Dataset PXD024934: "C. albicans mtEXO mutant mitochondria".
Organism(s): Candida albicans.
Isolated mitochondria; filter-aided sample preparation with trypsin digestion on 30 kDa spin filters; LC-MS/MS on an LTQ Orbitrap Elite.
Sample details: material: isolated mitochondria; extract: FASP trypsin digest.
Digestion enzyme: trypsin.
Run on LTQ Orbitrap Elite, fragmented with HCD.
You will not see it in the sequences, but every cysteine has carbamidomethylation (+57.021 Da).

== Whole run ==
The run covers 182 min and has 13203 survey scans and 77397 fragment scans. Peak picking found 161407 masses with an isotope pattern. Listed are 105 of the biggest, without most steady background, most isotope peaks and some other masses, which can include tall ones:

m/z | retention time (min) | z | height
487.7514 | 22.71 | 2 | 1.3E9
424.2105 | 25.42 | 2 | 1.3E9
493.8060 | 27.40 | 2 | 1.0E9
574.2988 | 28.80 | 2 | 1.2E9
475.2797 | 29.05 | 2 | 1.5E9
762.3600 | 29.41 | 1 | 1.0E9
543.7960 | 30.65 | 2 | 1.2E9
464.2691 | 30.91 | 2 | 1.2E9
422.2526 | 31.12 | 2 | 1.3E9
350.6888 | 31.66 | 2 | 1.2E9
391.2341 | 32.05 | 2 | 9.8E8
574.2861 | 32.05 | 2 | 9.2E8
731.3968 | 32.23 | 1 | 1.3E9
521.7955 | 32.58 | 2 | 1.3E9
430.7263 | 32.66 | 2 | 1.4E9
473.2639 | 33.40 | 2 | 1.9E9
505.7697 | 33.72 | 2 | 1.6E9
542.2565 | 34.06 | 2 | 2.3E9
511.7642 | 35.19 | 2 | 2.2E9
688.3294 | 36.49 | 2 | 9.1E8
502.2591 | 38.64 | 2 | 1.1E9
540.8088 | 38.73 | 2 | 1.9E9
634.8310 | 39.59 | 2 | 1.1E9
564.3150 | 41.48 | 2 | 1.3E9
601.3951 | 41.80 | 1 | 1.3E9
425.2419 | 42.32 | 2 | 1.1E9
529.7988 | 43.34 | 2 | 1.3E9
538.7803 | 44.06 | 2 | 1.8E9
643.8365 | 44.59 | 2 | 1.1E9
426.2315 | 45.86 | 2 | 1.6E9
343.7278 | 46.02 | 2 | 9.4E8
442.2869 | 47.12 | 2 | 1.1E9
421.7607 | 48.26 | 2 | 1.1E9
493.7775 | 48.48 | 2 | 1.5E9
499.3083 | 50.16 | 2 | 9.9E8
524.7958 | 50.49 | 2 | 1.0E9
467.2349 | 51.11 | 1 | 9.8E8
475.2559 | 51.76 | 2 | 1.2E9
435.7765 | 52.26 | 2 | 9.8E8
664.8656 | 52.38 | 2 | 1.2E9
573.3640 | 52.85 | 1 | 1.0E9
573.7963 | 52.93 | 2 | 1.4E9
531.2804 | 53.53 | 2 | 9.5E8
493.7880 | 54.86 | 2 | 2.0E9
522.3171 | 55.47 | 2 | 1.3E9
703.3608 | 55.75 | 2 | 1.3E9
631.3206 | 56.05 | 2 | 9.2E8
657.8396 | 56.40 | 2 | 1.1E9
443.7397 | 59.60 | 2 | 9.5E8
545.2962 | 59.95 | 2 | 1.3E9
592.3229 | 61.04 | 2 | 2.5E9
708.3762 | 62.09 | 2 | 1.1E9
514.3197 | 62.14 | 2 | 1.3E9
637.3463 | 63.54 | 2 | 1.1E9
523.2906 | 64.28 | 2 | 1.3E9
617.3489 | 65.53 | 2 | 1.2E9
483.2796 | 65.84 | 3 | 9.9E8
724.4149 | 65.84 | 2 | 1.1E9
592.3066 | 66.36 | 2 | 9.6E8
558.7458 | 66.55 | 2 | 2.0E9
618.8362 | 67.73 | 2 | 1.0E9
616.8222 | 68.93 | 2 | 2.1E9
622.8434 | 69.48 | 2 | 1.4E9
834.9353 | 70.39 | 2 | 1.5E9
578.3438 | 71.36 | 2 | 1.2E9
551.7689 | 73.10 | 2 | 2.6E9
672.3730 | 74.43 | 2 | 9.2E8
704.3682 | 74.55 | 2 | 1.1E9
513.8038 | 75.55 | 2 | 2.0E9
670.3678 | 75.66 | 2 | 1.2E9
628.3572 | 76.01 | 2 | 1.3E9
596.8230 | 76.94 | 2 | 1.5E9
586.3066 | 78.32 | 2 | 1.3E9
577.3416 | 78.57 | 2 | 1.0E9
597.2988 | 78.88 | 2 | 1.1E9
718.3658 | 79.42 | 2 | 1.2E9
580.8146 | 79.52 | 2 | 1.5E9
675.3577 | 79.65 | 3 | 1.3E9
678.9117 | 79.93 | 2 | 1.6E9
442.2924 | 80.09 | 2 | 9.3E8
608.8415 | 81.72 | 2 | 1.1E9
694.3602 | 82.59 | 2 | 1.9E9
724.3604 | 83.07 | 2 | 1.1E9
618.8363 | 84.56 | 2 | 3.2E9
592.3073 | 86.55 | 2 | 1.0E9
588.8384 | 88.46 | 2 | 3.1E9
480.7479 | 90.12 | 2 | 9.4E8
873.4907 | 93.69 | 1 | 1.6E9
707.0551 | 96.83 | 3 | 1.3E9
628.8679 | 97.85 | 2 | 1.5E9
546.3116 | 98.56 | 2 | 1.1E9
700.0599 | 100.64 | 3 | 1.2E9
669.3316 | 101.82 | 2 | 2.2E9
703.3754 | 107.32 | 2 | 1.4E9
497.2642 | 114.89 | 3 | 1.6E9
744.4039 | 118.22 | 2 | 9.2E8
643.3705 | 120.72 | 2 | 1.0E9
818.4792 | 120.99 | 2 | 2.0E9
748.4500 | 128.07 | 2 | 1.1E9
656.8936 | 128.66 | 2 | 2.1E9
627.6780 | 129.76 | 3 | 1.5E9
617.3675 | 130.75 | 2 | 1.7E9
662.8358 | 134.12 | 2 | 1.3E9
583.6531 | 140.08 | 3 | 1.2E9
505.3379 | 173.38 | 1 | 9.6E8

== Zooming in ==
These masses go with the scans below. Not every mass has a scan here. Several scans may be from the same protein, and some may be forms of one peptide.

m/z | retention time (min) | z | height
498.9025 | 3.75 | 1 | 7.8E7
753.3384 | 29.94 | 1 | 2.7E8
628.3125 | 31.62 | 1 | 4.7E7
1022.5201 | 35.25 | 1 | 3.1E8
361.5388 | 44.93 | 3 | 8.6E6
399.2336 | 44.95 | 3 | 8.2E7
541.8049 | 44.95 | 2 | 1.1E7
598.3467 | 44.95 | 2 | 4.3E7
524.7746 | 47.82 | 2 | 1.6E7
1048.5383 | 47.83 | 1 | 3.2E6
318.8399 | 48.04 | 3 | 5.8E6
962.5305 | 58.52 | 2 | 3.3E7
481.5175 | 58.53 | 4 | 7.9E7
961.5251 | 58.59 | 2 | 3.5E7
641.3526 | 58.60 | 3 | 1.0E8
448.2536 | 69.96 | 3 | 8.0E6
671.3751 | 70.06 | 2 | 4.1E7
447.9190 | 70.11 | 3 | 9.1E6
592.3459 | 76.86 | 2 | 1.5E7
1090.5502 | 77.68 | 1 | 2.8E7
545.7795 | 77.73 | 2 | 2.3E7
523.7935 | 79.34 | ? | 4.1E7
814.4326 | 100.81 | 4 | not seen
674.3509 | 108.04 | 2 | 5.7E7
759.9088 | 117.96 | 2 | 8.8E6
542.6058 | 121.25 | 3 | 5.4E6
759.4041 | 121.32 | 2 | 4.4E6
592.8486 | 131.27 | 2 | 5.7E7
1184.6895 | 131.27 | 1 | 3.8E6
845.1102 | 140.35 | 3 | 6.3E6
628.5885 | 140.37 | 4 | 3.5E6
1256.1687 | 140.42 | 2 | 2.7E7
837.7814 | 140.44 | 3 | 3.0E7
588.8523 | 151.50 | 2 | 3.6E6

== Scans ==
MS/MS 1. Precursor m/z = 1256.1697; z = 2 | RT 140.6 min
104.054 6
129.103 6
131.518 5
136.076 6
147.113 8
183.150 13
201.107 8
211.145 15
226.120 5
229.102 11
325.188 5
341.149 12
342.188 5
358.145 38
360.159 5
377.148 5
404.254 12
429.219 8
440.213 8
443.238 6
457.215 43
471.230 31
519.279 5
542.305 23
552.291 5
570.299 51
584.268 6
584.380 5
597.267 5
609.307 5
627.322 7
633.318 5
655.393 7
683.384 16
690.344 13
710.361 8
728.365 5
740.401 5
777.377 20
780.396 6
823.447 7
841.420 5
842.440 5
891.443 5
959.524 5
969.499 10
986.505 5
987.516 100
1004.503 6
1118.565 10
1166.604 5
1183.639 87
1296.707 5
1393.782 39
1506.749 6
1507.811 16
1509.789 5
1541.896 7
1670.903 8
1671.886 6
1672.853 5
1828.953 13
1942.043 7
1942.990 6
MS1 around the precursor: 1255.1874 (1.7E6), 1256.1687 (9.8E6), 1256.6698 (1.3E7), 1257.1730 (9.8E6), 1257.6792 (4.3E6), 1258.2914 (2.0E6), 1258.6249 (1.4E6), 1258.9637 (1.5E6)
What each peak is: 147.11 (y1 +K), 404.25 (y4 +SGL), 519.28 (y5 +D), 633.32 (y6 +N), 690.34 (y7 +G), 777.38 (y8 +S), 987.52 (y10 +PL), 1183.64 (y12 +PV), 1296.71 (y13 +I), 1393.78 (y14 +P), 1507.81 (y15 +N), 1670.90 (y16 +Y), 1828.95 (y18 +GT), 1942.04 (y19 +I), 211.15 (b2 +LP), 342.19 (b3 +M), 471.23 (b4 +E), 570.30 (b5 +V), 683.38 (b6 +I), 740.40 (b7 +G), 1118.57 (b10 +TYN), 129.10 (y1-H2O), 969.50 (y10-H2O), 1166.60 (y12-NH3), 552.29 (b5-H2O), 823.45 (b8-H2O), 986.51 (b9-H2O), 183.15 (a2), 542.31 (a5), 201.11 (internal PM-CO), 229.10 (internal PM), 325.19 (internal NPI), 358.15 (internal PME), 360.16 (internal MEV), 457.22 (internal PMEV), 584.27 (internal PLSGND), 627.32 (internal PMEVIG), 104.05 (M immonium), 136.08 (Y immonium)
Ranked matches:
1. LPMEVIGTYNPIPVPLSGNDSGLK (secure)

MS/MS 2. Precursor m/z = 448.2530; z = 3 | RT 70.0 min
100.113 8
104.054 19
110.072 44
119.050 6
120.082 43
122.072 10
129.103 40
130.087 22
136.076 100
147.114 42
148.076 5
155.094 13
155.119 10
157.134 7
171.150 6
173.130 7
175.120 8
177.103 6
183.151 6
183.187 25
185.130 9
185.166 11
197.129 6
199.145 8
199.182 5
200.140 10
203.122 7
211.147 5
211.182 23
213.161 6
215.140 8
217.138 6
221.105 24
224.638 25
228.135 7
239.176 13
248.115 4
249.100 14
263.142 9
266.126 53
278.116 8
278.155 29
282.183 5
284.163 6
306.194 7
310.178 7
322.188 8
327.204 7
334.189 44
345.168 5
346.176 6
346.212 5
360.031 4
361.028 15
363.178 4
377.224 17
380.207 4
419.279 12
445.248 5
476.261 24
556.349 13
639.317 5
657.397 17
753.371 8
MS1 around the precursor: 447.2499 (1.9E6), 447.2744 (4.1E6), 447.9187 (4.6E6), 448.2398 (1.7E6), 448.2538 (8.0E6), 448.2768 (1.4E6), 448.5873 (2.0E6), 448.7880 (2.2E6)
What each peak is: 147.11 (y1 +K), 278.16 (y2 +M), 377.22 (y3 +V), 266.13 (b2 +HQ), 363.18 (b3 +P), 476.26 (b4 +I), 753.37 (b6 +YN), 129.10 (y1-H2O), 130.09 (y1-NH3), 248.12 (b2-H2O), 249.10 (b2-NH3), 345.17 (b3-H2O), 171.15 (internal VV-CO), 183.15 (internal PI-CO), 185.17 (internal IV-CO), 199.15 (internal VV), 200.14 (internal NI-CO), 211.15 (internal PI), 213.16 (internal IV), 228.14 (internal NI), 278.12 (internal YN), 327.20 (internal NIV), 104.05 (M immonium), 110.07 (H immonium), 136.08 (Y immonium)
Ranked matches:
1. HQPIYNIVVMK via the M+1 peak (secure)

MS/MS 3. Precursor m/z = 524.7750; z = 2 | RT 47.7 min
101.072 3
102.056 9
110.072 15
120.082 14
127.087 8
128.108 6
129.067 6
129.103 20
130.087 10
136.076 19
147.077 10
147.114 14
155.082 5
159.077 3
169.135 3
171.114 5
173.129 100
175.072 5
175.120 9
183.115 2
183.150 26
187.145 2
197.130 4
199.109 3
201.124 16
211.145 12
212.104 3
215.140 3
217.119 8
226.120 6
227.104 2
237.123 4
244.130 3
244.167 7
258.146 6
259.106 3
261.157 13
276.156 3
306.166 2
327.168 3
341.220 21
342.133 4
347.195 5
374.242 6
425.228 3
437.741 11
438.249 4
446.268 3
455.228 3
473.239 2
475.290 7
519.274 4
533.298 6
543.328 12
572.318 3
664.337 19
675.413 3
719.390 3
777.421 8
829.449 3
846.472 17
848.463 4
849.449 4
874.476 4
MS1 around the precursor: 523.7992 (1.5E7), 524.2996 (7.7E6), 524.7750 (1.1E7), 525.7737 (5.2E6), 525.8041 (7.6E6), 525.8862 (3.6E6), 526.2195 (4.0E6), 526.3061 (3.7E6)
What each peak is: 147.11 (y1 +K), 276.16 (y2 +E), 347.20 (y3 +A), 446.27 (y4 +V), 533.30 (y5 +S), 664.34 (y6 +M), 777.42 (y7 +I), 874.48 (y8 +P), 437.74 (y8++), 175.07 (b2 +SS), 129.10 (y1-H2O), 130.09 (y1-NH3), 258.15 (y2-H2O), 147.08 (a2), 244.13 (a3), 102.06 (E immonium)
Ranked matches:
1. SSPIMSVAEK (secure)

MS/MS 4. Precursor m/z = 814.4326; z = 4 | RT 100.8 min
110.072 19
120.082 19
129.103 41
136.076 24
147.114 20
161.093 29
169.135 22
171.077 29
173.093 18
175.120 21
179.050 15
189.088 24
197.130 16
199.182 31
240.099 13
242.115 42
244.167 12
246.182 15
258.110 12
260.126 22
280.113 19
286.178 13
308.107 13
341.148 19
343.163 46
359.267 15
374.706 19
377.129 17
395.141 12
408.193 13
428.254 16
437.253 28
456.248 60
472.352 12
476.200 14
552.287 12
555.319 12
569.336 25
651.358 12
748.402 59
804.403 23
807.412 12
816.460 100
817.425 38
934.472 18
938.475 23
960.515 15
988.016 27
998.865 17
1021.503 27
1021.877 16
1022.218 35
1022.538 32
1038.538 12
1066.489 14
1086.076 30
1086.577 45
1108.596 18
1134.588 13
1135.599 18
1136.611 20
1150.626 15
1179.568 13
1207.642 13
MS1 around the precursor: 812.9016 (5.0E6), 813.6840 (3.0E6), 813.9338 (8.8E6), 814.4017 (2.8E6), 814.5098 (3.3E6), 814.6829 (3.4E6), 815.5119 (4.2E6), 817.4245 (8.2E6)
What each peak is: 175.12 (y1 +R), 437.25 (y3 +YV), 552.29 (y4 +D), 748.40 (y6 +PV), 374.71 (y6++), 938.48 (y15++), 988.02 (y16++ +V), 1086.08 (y18++ +PV), 1207.64 (y20++ +DK), 960.52 (y24+++), 1021.88 (y26+++ +AL), 189.09 (b2 +TS), 260.13 (b3 +A), 171.08 (b2-H2O), 242.12 (b3-H2O), 161.09 (a2), 110.07 (H immonium), 136.08 (Y immonium), 1022.22 (y26+++ 13C), 1086.58 (y18++ 13C)
Ranked matches:
1. TSALSQHIDKPVVEEIRETQELPVDYVR via the M+3 peak (probable)
2. TSALSQ[+0.9840]HIDKPVVEEIRETQELPVDYVR via the M+2 peak (outside chance)

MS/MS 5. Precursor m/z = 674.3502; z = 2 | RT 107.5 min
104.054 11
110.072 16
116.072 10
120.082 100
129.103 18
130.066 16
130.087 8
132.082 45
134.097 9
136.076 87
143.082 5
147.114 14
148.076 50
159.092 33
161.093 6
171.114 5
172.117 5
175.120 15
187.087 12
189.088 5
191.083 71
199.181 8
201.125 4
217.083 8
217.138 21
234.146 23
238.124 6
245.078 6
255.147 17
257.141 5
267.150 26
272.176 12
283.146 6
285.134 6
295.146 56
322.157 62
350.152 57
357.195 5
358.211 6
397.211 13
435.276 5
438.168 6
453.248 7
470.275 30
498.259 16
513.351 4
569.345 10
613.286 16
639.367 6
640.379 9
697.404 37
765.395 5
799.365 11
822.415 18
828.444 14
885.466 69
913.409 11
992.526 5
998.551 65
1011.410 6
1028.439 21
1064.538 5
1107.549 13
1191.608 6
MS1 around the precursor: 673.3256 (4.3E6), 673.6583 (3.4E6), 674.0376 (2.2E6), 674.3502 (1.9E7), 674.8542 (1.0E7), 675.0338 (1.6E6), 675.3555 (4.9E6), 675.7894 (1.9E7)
What each peak is: 175.12 (y1 +R), 272.18 (y2 +P), 470.28 (y4 +PT), 569.35 (y5 +V), 640.38 (y6 +A), 697.40 (y7 +G), 828.44 (y8 +M), 885.47 (y9 +G), 998.55 (y10 +L), 350.15 (b2 +YW), 255.15 (y2-NH3), 453.25 (y4-NH3), 322.16 (a2), 171.11 (internal LG), 357.20 (internal WLG), 104.05 (M immonium), 136.08 (Y immonium), 159.09 (W immonium)
Ranked matches:
1. YWLGMGAVPTPR (secure)

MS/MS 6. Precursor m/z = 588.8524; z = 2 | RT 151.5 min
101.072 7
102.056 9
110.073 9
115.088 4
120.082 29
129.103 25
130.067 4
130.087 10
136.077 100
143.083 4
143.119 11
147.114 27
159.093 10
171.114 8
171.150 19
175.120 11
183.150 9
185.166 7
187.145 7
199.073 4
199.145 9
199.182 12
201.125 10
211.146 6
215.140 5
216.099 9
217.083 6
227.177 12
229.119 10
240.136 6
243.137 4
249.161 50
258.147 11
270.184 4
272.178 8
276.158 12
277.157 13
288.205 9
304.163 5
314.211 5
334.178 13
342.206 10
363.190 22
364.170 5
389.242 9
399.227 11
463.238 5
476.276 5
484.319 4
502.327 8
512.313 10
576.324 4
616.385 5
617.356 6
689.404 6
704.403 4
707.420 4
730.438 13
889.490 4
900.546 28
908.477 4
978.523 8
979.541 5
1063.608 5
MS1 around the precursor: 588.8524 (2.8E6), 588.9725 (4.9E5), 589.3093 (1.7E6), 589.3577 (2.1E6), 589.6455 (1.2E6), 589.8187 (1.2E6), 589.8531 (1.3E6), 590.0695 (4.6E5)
What each peak is: 147.11 (y1 +K), 276.16 (y2 +E), 389.24 (y3 +L), 502.33 (y4 +L), 617.36 (y5 +D), 730.44 (y6 +L), 900.55 (y8 +GI), 1063.61 (y9 +Y), 277.16 (b2 +LY), 334.18 (b3 +G), 129.10 (y1-H2O), 130.09 (y1-NH3), 258.15 (y2-H2O), 484.32 (y4-H2O), 249.16 (a2), 143.12 (internal GI-CO), 171.11 (internal GI), 199.18 (internal IL-CO), 201.13 (internal LD-CO), 215.14 (internal LE-CO), 227.18 (internal IL), 229.12 (internal LD), 243.14 (internal LE), 342.21 (internal ILD), 399.23 (internal GILD), 102.06 (E immonium), 136.08 (Y immonium)
Ranked matches:
1. LYGILDLLEK (secure)

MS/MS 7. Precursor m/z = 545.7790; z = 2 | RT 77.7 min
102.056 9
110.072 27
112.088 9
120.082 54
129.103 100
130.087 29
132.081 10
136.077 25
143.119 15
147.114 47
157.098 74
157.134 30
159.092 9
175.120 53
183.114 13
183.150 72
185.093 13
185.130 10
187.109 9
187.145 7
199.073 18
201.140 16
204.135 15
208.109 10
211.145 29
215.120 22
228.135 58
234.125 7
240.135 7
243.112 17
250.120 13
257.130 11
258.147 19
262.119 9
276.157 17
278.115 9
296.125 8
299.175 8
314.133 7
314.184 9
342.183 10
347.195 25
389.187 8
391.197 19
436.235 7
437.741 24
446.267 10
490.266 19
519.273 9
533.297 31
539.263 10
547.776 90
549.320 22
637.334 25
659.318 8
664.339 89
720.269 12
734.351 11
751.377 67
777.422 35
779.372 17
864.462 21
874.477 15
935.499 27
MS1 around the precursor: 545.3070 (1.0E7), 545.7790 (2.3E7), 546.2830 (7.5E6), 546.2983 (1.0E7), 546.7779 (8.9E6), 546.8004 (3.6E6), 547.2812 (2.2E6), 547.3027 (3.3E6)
Compared with scan 3, this peptide measures about 42.01 Da heavier. Recurring here: scan 3's y2, y3, y4, y5, y6, y7, y8 and y8++.
What each peak is: 147.11 (y1 +K), 276.16 (y2 +E), 347.20 (y3 +A), 446.27 (y4 +V), 533.30 (y5 +S), 664.34 (y6 +M), 777.42 (y7 +I), 874.48 (y8 +P), 437.74 (y8++), 314.13 (b3 +[+42.0106]-SSP), 129.10 (y1-H2O), 130.09 (y1-NH3), 258.15 (y2-H2O), 199.07 (b2-H2O), 296.13 (b3-H2O), 102.06 (a1), 389.19 (internal MSVA)
Ranked matches:
1. [+42.0106]-SSPIMSVAEK (secure)
Further peaks fit a co-eluting peptide: GVAINFVTDR [z=2] - 157.10 (b2), 175.12 (y1), 228.14 (b3), 391.20 (y3), 490.27 (y4), 637.33 (y5), 751.38 (y6), 864.46 (y7), 935.50 (y8)

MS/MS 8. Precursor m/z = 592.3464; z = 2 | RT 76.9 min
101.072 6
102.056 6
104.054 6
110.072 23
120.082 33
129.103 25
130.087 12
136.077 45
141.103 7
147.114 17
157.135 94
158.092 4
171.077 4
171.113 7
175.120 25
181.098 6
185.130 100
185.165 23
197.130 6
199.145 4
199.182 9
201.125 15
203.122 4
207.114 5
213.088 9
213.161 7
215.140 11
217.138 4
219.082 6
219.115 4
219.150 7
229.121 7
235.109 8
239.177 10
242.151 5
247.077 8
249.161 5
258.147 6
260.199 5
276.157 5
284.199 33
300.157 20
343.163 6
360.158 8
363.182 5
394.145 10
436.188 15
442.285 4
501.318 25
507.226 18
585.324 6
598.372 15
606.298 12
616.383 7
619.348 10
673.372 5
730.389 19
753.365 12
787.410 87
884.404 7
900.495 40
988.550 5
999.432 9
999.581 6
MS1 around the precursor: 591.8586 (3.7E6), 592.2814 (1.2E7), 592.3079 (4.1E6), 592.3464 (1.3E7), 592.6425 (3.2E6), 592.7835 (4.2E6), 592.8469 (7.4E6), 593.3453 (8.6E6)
What each peak is: 175.12 (y1 +R), 501.32 (y5), 673.37 (y7 +GD), 730.39 (y8 +G), 787.41 (y9 +G), 900.50 (y10 +I), 185.13 (b2 +AL), 284.20 (b3 +V), 158.09 (y1-NH3), 157.14 (a2), 171.11 (internal IG), 185.17 (internal LV-CO), 213.16 (internal LV)
Ranked matches:
1. ALVIGGGDGGVLR (secure)
Further peaks fit a co-eluting peptide: AIDMFVACEK [z=2] - 147.11 (y1), 276.16 (y2), 300.16 (b3), 436.19 (y3), 507.23 (y4), 606.30 (y5), 753.37 (y6), 884.40 (y7), 999.43 (y8)

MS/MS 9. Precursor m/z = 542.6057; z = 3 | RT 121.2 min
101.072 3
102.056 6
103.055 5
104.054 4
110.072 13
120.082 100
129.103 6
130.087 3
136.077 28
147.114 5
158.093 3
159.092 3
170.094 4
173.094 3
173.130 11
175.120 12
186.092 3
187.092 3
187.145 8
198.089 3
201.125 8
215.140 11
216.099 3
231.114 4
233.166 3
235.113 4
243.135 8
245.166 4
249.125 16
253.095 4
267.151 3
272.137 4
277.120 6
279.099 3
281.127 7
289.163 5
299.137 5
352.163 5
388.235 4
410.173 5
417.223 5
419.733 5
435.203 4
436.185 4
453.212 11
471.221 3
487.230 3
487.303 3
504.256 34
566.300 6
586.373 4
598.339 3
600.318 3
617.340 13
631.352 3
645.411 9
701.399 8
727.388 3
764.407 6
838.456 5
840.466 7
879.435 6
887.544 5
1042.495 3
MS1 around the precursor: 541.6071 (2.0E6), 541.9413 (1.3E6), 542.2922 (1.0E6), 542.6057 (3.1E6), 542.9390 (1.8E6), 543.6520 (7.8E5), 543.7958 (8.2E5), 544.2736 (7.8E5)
What each peak is: 175.12 (y1 +R), 289.16 (y3 +GG), 388.24 (y4 +V), 487.30 (y5 +V), 586.37 (y6 +V), 701.40 (y7 +D), 838.46 (y8 +H), 419.73 (y8++), 600.32 (y11++ +FDV), 277.12 (b2 +FE), 158.09 (y1-NH3), 272.14 (y3-NH3), 249.13 (a2), 352.16 (internal DVH), 410.17 (internal FFD), 102.06 (E immonium), 110.07 (H immonium), 120.08 (F immonium)
Ranked matches:
1. FEFFDVHDVVVGGR via the M+3 peak (probable)

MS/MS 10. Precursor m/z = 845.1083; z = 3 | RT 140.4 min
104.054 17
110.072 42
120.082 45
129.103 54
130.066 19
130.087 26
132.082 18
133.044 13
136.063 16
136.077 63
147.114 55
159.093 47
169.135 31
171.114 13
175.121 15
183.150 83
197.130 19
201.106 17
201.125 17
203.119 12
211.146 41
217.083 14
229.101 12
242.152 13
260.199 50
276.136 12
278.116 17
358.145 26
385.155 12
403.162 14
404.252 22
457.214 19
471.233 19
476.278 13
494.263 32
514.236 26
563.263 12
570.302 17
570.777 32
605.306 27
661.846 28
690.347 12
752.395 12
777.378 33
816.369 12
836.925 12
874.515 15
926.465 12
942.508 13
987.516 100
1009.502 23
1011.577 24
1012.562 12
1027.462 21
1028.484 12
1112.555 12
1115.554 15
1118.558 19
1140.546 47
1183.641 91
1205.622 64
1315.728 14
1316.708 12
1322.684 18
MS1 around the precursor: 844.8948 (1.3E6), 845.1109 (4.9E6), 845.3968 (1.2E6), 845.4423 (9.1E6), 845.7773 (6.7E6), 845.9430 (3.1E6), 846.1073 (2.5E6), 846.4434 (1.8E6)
What each peak is: no assignments
Ranked matches: no confident match

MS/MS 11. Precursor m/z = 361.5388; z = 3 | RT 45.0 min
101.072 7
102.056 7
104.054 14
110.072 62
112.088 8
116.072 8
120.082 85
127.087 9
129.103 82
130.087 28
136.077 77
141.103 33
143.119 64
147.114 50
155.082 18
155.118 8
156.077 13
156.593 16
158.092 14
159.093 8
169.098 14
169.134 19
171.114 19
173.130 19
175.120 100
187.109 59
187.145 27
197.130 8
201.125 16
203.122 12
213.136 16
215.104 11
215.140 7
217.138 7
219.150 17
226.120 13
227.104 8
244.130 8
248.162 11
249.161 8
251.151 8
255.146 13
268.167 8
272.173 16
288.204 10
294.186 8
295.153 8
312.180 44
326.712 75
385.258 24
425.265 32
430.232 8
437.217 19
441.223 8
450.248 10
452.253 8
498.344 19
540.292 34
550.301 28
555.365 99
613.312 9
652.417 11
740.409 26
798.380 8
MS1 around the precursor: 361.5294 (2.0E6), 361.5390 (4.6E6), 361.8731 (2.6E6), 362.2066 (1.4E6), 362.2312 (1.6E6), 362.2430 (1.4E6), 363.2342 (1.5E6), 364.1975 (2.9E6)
What each peak is: 175.12 (y1 +R), 312.18 (y2 +H), 156.59 (y2++), 425.27 (y3 +L), 213.14 (y3++), 540.29 (y4 +D), 740.41 (y6 +SL), 244.13 (b2 +KD), 430.23 (b4 +VS), 158.09 (y1-NH3), 295.15 (y2-NH3), 226.12 (b2-H2O), 227.10 (b2-NH3), 110.07 (H immonium), 112.09 (R-NH3 immonium)
Ranked matches:
1. KDVSLDLHR (secure)

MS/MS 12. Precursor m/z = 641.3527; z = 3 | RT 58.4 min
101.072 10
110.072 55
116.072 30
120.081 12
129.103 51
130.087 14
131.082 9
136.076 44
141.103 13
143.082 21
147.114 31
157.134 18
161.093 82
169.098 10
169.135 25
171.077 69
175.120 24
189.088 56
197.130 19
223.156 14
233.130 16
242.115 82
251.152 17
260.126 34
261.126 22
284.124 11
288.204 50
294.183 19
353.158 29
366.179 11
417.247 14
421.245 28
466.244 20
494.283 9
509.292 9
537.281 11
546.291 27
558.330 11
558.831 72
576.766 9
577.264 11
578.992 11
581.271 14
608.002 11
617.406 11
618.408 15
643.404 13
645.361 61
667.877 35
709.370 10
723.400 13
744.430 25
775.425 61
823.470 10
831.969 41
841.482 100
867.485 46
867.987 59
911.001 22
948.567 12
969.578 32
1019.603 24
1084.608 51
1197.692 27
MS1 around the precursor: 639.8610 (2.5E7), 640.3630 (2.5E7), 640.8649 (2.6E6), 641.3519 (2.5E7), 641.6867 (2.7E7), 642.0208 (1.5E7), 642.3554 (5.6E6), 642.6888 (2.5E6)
What each peak is: 175.12 (y1 +R), 288.20 (y2 +I), 417.25 (y3 +E), 546.29 (y4 +E), 645.36 (y5 +V), 744.43 (y6 +V), 841.48 (y7 +P), 421.25 (y7++), 969.58 (y8 +K), 1084.61 (y9 +D), 1197.69 (y10 +I), 667.88 (y11++ +H), 775.43 (y13++ +SQ), 831.97 (y14++ +L), 867.49 (y15++ +A), 911.00 (y16++ +S), 189.09 (b2 +TS), 260.13 (b3 +A), 823.47 (y7-H2O), 723.40 (y12-NH3++), 171.08 (b2-H2O), 242.12 (b3-H2O), 161.09 (a2), 169.14 (internal PV-CO), 197.13 (internal PV), 223.16 (internal HI-CO), 251.15 (internal HI), 353.16 (internal SQH), 366.18 (internal HID), 466.24 (internal LSQH), 101.07 (Q immonium), 110.07 (H immonium), 867.99 (y15++ 13C)
Ranked matches:
1. TSALSQHIDKPVVEEIR (secure)

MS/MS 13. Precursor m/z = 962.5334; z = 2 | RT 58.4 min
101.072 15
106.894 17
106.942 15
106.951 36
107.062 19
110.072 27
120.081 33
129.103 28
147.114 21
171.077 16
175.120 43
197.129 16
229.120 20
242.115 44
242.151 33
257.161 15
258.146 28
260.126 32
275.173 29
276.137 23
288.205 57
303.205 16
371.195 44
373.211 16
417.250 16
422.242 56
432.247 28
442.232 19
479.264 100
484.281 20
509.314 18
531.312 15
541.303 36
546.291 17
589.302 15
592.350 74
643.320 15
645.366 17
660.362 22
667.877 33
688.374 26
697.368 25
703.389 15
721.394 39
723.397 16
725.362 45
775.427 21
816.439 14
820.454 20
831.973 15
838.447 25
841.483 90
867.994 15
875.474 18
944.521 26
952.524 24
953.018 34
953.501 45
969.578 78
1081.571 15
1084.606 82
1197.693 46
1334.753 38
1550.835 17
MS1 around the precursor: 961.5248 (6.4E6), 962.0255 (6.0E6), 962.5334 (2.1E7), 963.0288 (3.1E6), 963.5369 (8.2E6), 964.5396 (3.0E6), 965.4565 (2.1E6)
What each peak is: 175.12 (y1 +R), 288.21 (y2 +I), 417.25 (y3 +E), 546.29 (y4 +E), 645.37 (y5 +V), 841.48 (y7 +PV), 969.58 (y8 +K), 1084.61 (y9 +D), 1197.69 (y10 +I), 1334.75 (y11 +H), 667.88 (y11++), 775.43 (y13++ +SQ), 831.97 (y14++ +L), 260.13 (b3 +TSA), 373.21 (b4 +L), 725.36 (b7 +SQH), 838.45 (b8 +I), 1081.57 (b10 +DK), 723.40 (y12-NH3++), 171.08 (b2-H2O), 242.12 (b3-H2O), 442.23 (b5-H2O), 697.37 (a7), 952.52 (p-H2O++), 953.02 (p-NH3++), 197.13 (internal PV), 229.12 (internal ID), 101.07 (Q immonium), 110.07 (H immonium)
Ranked matches:
1. TSALSQHIDKPVVEEIR via the M+2 peak (secure)

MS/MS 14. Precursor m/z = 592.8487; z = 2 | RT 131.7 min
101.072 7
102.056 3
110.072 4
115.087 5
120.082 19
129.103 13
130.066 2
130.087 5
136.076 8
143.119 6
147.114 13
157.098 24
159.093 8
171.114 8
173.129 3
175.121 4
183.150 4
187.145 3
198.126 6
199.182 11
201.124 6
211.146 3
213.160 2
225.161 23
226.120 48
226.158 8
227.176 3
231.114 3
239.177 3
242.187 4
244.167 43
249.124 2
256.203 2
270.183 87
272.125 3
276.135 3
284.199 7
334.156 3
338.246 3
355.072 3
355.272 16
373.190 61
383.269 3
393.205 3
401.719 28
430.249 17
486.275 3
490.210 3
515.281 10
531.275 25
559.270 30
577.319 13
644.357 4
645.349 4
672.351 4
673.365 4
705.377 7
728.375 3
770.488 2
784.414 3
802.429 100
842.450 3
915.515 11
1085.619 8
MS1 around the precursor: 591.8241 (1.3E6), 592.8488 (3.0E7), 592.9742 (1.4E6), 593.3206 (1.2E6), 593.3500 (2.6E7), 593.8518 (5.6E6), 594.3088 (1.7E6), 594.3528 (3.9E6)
What each peak is: 147.11 (y1 +K), 244.17 (y2 +P), 430.25 (y3 +W), 577.32 (y4 +F), 705.38 (y5 +Q), 802.43 (y6 +P), 401.72 (y6++), 915.52 (y7 +L), 1085.62 (y9 +GL), 157.10 (b2 +VG), 270.18 (b3 +L), 383.27 (b4 +L), 130.09 (y1-NH3), 226.16 (y2-H2O), 393.21 (y6-NH3++), 129.10 (a2), 242.19 (a3), 355.27 (a4), 143.12 (internal GL-CO), 171.11 (internal GL), 183.15 (internal LP-CO), 198.13 (internal PQ-CO), 199.18 (internal LL-CO), 211.15 (internal LP), 226.12 (internal PQ), 227.18 (internal LL), 276.14 (internal QF), 284.20 (internal GLL), 334.16 (internal FW), 373.19 (internal PQF), 486.28 (internal LPQF), 559.27 (internal PQFW), 101.07 (Q immonium), 120.08 (F immonium), 159.09 (W immonium)
Ranked matches:
1. VGLLPQFWPK (secure)

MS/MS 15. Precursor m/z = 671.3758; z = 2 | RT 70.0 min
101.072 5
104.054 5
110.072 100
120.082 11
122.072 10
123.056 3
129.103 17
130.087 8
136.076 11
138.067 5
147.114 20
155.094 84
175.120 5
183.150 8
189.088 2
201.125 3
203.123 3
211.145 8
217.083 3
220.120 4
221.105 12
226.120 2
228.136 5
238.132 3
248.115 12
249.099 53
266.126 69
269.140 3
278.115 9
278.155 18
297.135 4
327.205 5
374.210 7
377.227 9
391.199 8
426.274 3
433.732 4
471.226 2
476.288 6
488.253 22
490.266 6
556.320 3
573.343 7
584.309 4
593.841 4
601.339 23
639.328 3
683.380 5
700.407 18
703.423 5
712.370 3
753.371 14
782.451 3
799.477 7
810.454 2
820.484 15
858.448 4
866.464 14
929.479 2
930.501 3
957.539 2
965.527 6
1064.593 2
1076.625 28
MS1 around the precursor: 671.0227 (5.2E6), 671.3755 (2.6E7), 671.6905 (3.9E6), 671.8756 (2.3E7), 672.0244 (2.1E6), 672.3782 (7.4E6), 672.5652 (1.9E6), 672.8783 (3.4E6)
What each peak is: 147.11 (y1 +K), 278.16 (y2 +M), 377.23 (y3 +V), 476.29 (y4 +V), 703.42 (y6 +NI), 1076.63 (y9 +PIY), 266.13 (b2 +HQ), 639.33 (b5 +PIY), 753.37 (b6 +N), 866.46 (b7 +I), 433.73 (b7++), 965.53 (b8 +V), 1064.59 (b9 +V), 129.10 (y1-H2O), 130.09 (y1-NH3), 248.12 (b2-H2O), 249.10 (b2-NH3), 238.13 (a2), 183.15 (internal PI-CO), 211.15 (internal PI), 226.12 (internal QP), 228.14 (internal NI), 278.12 (internal YN), 327.21 (internal NIV), 374.21 (internal PIY), 391.20 (internal IYN), 426.27 (internal NIVV), 488.25 (internal PIYN), 490.27 (internal YNIV), 601.34 (internal PIYNI), 700.41 (internal PIYNIV), 101.07 (Q immonium), 104.05 (M immonium), 110.07 (H immonium), 136.08 (Y immonium)
Ranked matches:
1. HQPIYNIVVMK (secure)

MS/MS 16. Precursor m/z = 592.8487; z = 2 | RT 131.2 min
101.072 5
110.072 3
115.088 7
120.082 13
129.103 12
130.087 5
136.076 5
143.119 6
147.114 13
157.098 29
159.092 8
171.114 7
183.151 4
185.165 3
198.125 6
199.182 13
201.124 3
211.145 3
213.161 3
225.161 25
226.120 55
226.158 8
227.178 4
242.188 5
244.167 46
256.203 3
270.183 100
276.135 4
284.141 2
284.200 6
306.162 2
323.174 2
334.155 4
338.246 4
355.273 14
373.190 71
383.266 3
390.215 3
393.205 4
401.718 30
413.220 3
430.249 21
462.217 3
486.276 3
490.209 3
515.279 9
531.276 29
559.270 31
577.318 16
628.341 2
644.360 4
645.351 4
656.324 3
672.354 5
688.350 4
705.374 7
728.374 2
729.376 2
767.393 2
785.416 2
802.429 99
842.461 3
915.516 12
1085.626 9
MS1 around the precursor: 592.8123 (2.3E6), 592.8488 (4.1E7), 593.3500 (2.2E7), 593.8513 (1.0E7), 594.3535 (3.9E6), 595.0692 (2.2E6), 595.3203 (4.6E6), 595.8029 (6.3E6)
Same precursor as scan 14. Recurring here: that scan's y2, y3, y4, y5, y6, y6++, y7 and y9.
What each peak is: 147.11 (y1 +K), 244.17 (y2 +P), 430.25 (y3 +W), 577.32 (y4 +F), 705.37 (y5 +Q), 802.43 (y6 +P), 401.72 (y6++), 915.52 (y7 +L), 1085.63 (y9 +GL), 157.10 (b2 +VG), 270.18 (b3 +L), 383.27 (b4 +L), 130.09 (y1-NH3), 226.16 (y2-H2O), 413.22 (y3-NH3), 688.35 (y5-NH3), 393.21 (y6-NH3++), 129.10 (a2), 242.19 (a3), 355.27 (a4), 143.12 (internal GL-CO), 171.11 (internal GL), 183.15 (internal LP-CO), 198.13 (internal PQ-CO), 199.18 (internal LL-CO), 211.15 (internal LP), 226.12 (internal PQ), 227.18 (internal LL), 276.14 (internal QF), 284.14 (internal WP), 284.20 (internal GLL), 306.16 (internal FW-CO), 334.16 (internal FW), 373.19 (internal PQF), 462.22 (internal QFW), 486.28 (internal LPQF), 559.27 (internal PQFW), 656.32 (internal PQFWP), 101.07 (Q immonium), 120.08 (F immonium), 159.09 (W immonium)
Ranked matches:
1. VGLLPQFWPK (secure)

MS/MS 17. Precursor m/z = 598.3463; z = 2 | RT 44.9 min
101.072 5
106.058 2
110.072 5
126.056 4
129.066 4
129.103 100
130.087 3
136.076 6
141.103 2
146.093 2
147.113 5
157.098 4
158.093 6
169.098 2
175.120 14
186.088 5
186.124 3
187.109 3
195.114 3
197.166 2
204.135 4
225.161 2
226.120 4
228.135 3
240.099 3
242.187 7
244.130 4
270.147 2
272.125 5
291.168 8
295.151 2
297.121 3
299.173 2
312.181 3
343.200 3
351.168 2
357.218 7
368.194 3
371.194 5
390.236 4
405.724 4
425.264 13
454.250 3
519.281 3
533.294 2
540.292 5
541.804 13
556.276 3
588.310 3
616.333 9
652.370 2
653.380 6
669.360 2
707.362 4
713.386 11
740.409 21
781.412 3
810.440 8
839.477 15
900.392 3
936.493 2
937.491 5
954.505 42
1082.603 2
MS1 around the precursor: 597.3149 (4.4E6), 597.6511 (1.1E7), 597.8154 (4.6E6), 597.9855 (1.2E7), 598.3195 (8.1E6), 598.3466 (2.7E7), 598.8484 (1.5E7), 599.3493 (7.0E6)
Compared with scan 11, this peptide measures about 113.08 Da heavier. The two peak together, so the shorter may have broken off the longer in the ion source. The peaks in common include scan 11's y1, y2, y3, y4 and y6. Shifted by that mass: that scan's b2 to 357.22 (b3 here).
What each peak is: 175.12 (y1 +R), 312.18 (y2 +H), 425.26 (y3 +L), 540.29 (y4 +D), 653.38 (y5 +L), 740.41 (y6 +S), 839.48 (y7 +V), 954.51 (y8 +D), 1082.60 (y9 +K), 541.80 (y9++), 242.19 (b2 +IK), 357.22 (b3 +D), 158.09 (y1-NH3), 295.15 (y2-NH3), 936.49 (y8-H2O), 533.29 (y9-NH3++), 225.16 (b2-NH3), 343.20 (internal KDV), 110.07 (H immonium)
Ranked matches:
1. IKDVSLDLHR (secure)
Further peaks fit a co-eluting peptide: APTASQLQSPPPPPSSTK [z=3] - 147.11 (y1), 169.10 (b2), 270.15 (b3), 519.28 (y5), 556.28 (b6), 616.33 (y6), 669.36 (b7), 713.39 (y7), 810.44 (y8)

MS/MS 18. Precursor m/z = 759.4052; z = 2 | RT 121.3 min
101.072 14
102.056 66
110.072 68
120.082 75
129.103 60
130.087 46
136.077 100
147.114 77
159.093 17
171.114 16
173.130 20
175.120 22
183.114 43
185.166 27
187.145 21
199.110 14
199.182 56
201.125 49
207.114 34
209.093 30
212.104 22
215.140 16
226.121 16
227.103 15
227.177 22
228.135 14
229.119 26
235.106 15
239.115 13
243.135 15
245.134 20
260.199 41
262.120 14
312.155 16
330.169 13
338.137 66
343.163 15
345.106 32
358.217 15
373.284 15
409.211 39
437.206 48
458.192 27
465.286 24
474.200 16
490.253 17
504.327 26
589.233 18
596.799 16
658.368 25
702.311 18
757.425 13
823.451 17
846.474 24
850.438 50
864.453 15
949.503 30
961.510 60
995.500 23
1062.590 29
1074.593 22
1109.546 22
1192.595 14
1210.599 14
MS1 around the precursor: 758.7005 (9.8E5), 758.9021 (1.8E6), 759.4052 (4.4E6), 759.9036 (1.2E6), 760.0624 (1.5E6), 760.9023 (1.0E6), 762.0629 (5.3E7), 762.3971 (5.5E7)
What each peak is: 147.11 (y1 +K), 260.20 (y2 +I), 490.25 (y4 +DD), 850.44 (y7 +FNV), 949.50 (y8 +V), 1062.59 (y9 +L), 227.10 (b2 +EP), 129.10 (y1-H2O), 130.09 (y1-NH3), 209.09 (b2-H2O), 338.14 (b3-H2O), 437.21 (b4-H2O), 102.06 (a1), 199.11 (a2), 120.08 (F immonium)
Ranked matches:
1. EPEVLVFNVDDIK via the M+1 peak (secure)

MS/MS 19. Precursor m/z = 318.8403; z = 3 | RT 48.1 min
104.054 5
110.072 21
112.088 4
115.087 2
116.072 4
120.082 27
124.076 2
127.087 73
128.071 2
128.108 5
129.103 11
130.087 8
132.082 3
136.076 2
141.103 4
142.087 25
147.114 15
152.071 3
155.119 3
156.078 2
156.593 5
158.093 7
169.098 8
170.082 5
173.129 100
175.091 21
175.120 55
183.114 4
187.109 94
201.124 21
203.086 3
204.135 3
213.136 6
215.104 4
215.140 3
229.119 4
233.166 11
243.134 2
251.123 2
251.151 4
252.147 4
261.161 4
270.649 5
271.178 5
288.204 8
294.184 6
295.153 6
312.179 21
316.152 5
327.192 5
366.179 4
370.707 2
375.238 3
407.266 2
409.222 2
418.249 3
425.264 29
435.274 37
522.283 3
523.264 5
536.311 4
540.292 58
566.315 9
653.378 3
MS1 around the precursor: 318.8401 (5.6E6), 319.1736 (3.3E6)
Compared with scan 11, this peptide measures about 128.10 Da lighter. Recurring here: that scan's y1, y2, y2++, y3, y3++ and y4.
What each peak is: 175.12 (y1 +R), 312.18 (y2 +H), 156.59 (y2++), 425.26 (y3 +L), 213.14 (y3++), 540.29 (y4 +D), 270.65 (y4++), 653.38 (y5 +L), 327.19 (y5++), 370.71 (y6++ +S), 215.10 (b2 +DV), 158.09 (y1-NH3), 295.15 (y2-NH3), 522.28 (y4-H2O), 523.26 (y4-NH3), 187.11 (a2), 173.13 (internal SL-CO), 183.11 (internal SL-H2O), 201.12 (internal SL), 229.12 (internal LD), 251.15 (internal LH), 316.15 (internal SLD), 366.18 (internal DLH), 110.07 (H immonium), 112.09 (R-NH3 immonium)
Ranked matches:
1. DVSLDLHR (secure)

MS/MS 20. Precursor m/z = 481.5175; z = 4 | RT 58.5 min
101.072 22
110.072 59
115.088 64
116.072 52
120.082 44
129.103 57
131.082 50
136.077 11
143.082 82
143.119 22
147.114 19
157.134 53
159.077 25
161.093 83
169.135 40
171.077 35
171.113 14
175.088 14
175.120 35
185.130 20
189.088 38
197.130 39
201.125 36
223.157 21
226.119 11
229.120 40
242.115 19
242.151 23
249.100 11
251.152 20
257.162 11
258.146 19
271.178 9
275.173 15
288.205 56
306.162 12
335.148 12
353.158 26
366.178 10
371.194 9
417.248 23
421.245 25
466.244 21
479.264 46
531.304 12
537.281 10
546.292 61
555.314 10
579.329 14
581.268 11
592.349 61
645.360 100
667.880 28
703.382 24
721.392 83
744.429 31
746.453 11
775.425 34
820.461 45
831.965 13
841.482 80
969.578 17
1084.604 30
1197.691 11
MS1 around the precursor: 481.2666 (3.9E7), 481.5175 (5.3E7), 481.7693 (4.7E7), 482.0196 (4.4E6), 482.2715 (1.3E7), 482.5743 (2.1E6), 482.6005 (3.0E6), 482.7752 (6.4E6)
What each peak is: 175.12 (y1 +R), 288.21 (y2 +I), 417.25 (y3 +E), 546.29 (y4 +E), 645.36 (y5 +V), 744.43 (y6 +V), 841.48 (y7 +P), 421.25 (y7++), 969.58 (y8 +K), 1084.60 (y9 +D), 1197.69 (y10 +I), 667.88 (y11++ +H), 775.43 (y13++ +SQ), 831.97 (y14++ +L), 189.09 (b2 +TS), 271.18 (y2-NH3), 171.08 (b2-H2O), 242.12 (b3-H2O), 161.09 (a2), 335.15 (internal SQH-H2O), 353.16 (internal SQH), 366.18 (internal HID), 466.24 (internal LSQH), 101.07 (Q immonium), 110.07 (H immonium)
Ranked matches:
1. TSALSQHIDKPVVEEIR via the M+1 peak (secure)

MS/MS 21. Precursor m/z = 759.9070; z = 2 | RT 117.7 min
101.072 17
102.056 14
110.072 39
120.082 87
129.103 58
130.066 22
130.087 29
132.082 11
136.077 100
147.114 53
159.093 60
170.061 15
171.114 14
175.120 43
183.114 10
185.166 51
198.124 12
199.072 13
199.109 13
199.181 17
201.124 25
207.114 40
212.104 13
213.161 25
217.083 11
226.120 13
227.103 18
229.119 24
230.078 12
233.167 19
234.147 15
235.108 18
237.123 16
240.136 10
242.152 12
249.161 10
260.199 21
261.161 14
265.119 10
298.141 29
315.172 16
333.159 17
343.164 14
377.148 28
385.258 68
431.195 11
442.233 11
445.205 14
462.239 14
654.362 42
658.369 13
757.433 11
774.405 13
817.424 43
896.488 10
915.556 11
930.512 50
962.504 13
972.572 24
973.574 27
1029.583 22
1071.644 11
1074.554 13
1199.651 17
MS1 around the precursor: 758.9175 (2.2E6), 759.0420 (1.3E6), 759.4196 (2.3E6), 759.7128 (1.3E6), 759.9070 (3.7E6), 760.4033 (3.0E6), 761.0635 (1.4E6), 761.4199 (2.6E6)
What each peak is: 175.12 (y1 +R), 385.26 (y3 +PL), 654.36 (y6 +PGD), 817.42 (y7 +Y), 930.51 (y8 +I), 1029.58 (y9 +V), 377.15 (b4), 962.50 (b9), 230.08 (internal GGD), 343.16 (internal GGDL), 120.08 (F immonium), 136.08 (Y immonium)
Ranked matches:
1. FGGDLVIYPGDPLR (secure)

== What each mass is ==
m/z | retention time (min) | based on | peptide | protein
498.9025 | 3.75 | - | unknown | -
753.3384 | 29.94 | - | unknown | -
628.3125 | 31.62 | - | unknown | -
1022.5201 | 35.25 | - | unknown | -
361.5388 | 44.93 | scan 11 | KDVSLDLHR | Mitochondrial 37S ribosomal protein MRPS16 (A0A1D8PQR2)
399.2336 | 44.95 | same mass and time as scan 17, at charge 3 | IKDVSLDLHR | Mitochondrial 37S ribosomal protein MRPS16 (A0A1D8PQR2)
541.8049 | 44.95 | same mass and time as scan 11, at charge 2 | KDVSLDLHR | Mitochondrial 37S ribosomal protein MRPS16 (A0A1D8PQR2)
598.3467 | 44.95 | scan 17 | IKDVSLDLHR | Mitochondrial 37S ribosomal protein MRPS16 (A0A1D8PQR2)
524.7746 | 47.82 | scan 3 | SSPIMSVAEK | Mitochondrial 37S ribosomal protein MRPS16 (A0A1D8PQR2)
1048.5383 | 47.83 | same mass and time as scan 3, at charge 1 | SSPIMSVAEK | Mitochondrial 37S ribosomal protein MRPS16 (A0A1D8PQR2)
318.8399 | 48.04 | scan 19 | DVSLDLHR | Mitochondrial 37S ribosomal protein MRPS16 (A0A1D8PQR2)
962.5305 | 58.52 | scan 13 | TSALSQHIDKPVVEEIR via the M+2 peak | Mitochondrial 37S ribosomal protein MRPS16 (A0A1D8PQR2)
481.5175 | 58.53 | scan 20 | TSALSQHIDKPVVEEIR via the M+1 peak | Mitochondrial 37S ribosomal protein MRPS16 (A0A1D8PQR2)
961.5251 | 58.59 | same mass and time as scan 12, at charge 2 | TSALSQHIDKPVVEEIR | Mitochondrial 37S ribosomal protein MRPS16 (A0A1D8PQR2)
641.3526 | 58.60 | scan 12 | TSALSQHIDKPVVEEIR | Mitochondrial 37S ribosomal protein MRPS16 (A0A1D8PQR2)
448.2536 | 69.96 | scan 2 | HQPIYNIVVMK via the M+1 peak | Mitochondrial 37S ribosomal protein MRPS16 (A0A1D8PQR2)
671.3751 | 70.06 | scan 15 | HQPIYNIVVMK | Mitochondrial 37S ribosomal protein MRPS16 (A0A1D8PQR2)
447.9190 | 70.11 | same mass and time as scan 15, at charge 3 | HQPIYNIVVMK | Mitochondrial 37S ribosomal protein MRPS16 (A0A1D8PQR2)
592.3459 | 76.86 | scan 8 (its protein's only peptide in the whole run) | ALVIGGGDGGVLR | SPE3 (rests on one peptide)
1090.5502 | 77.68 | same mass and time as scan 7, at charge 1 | [+42.0106]-SSPIMSVAEK | Mitochondrial 37S ribosomal protein MRPS16 (A0A1D8PQR2)
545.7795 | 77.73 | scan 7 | [+42.0106]-SSPIMSVAEK | Mitochondrial 37S ribosomal protein MRPS16 (A0A1D8PQR2)
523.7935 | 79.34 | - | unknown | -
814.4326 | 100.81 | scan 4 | TSALSQHIDKPVVEEIRETQELPVDYVR via the M+3 peak | Mitochondrial 37S ribosomal protein MRPS16 (A0A1D8PQR2)
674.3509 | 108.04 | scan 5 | YWLGMGAVPTPR | Mitochondrial 37S ribosomal protein MRPS16 (A0A1D8PQR2)
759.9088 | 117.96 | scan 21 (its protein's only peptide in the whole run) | FGGDLVIYPGDPLR | tRNA-splicing endonuclease subunit Sen34 (Q59T38) (rests on one peptide)
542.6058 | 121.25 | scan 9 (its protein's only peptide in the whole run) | FEFFDVHDVVVGGR via the M+3 peak | tRNA-splicing endonuclease subunit Sen34 (Q59T38) (rests on one peptide)
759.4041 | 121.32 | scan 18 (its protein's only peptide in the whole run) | EPEVLVFNVDDIK via the M+1 peak | tRNA-splicing endonuclease subunit Sen34 (Q59T38) (rests on one peptide)
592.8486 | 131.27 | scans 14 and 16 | VGLLPQFWPK | Mitochondrial 37S ribosomal protein MRPS16 (A0A1D8PQR2)
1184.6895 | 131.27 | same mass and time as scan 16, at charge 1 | VGLLPQFWPK | Mitochondrial 37S ribosomal protein MRPS16 (A0A1D8PQR2)
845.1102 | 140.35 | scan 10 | unknown | -
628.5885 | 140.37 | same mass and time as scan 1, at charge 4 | LPMEVIGTYNPIPVPLSGNDSGLK | Mitochondrial 37S ribosomal protein MRPS16 (A0A1D8PQR2)
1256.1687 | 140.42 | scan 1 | LPMEVIGTYNPIPVPLSGNDSGLK | Mitochondrial 37S ribosomal protein MRPS16 (A0A1D8PQR2)
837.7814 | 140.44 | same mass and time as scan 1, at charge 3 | LPMEVIGTYNPIPVPLSGNDSGLK | Mitochondrial 37S ribosomal protein MRPS16 (A0A1D8PQR2)
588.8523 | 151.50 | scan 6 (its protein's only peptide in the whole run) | LYGILDLLEK | DOA4 (rests on one peptide)

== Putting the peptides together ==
- Scans 1, 2, 3, 4, 5, 7, 11, 12, 13, 14, 15, 16, 17, 19 and 20: 10 peptides of Mitochondrial 37S ribosomal protein MRPS16 (CAALFM_C701020CA, A0A1D8PQR2). These scans cover residues 32-41, 60-70, 78-111, 114-125 and 133-170 of its 173 residues.
- Scans 9, 18 and 21: 3 peptides of tRNA-splicing endonuclease subunit Sen34 (CAALFM_C205670CA, Q59T38). These scans cover residues 31-43, 181-194 and 203-216 of its 266 residues.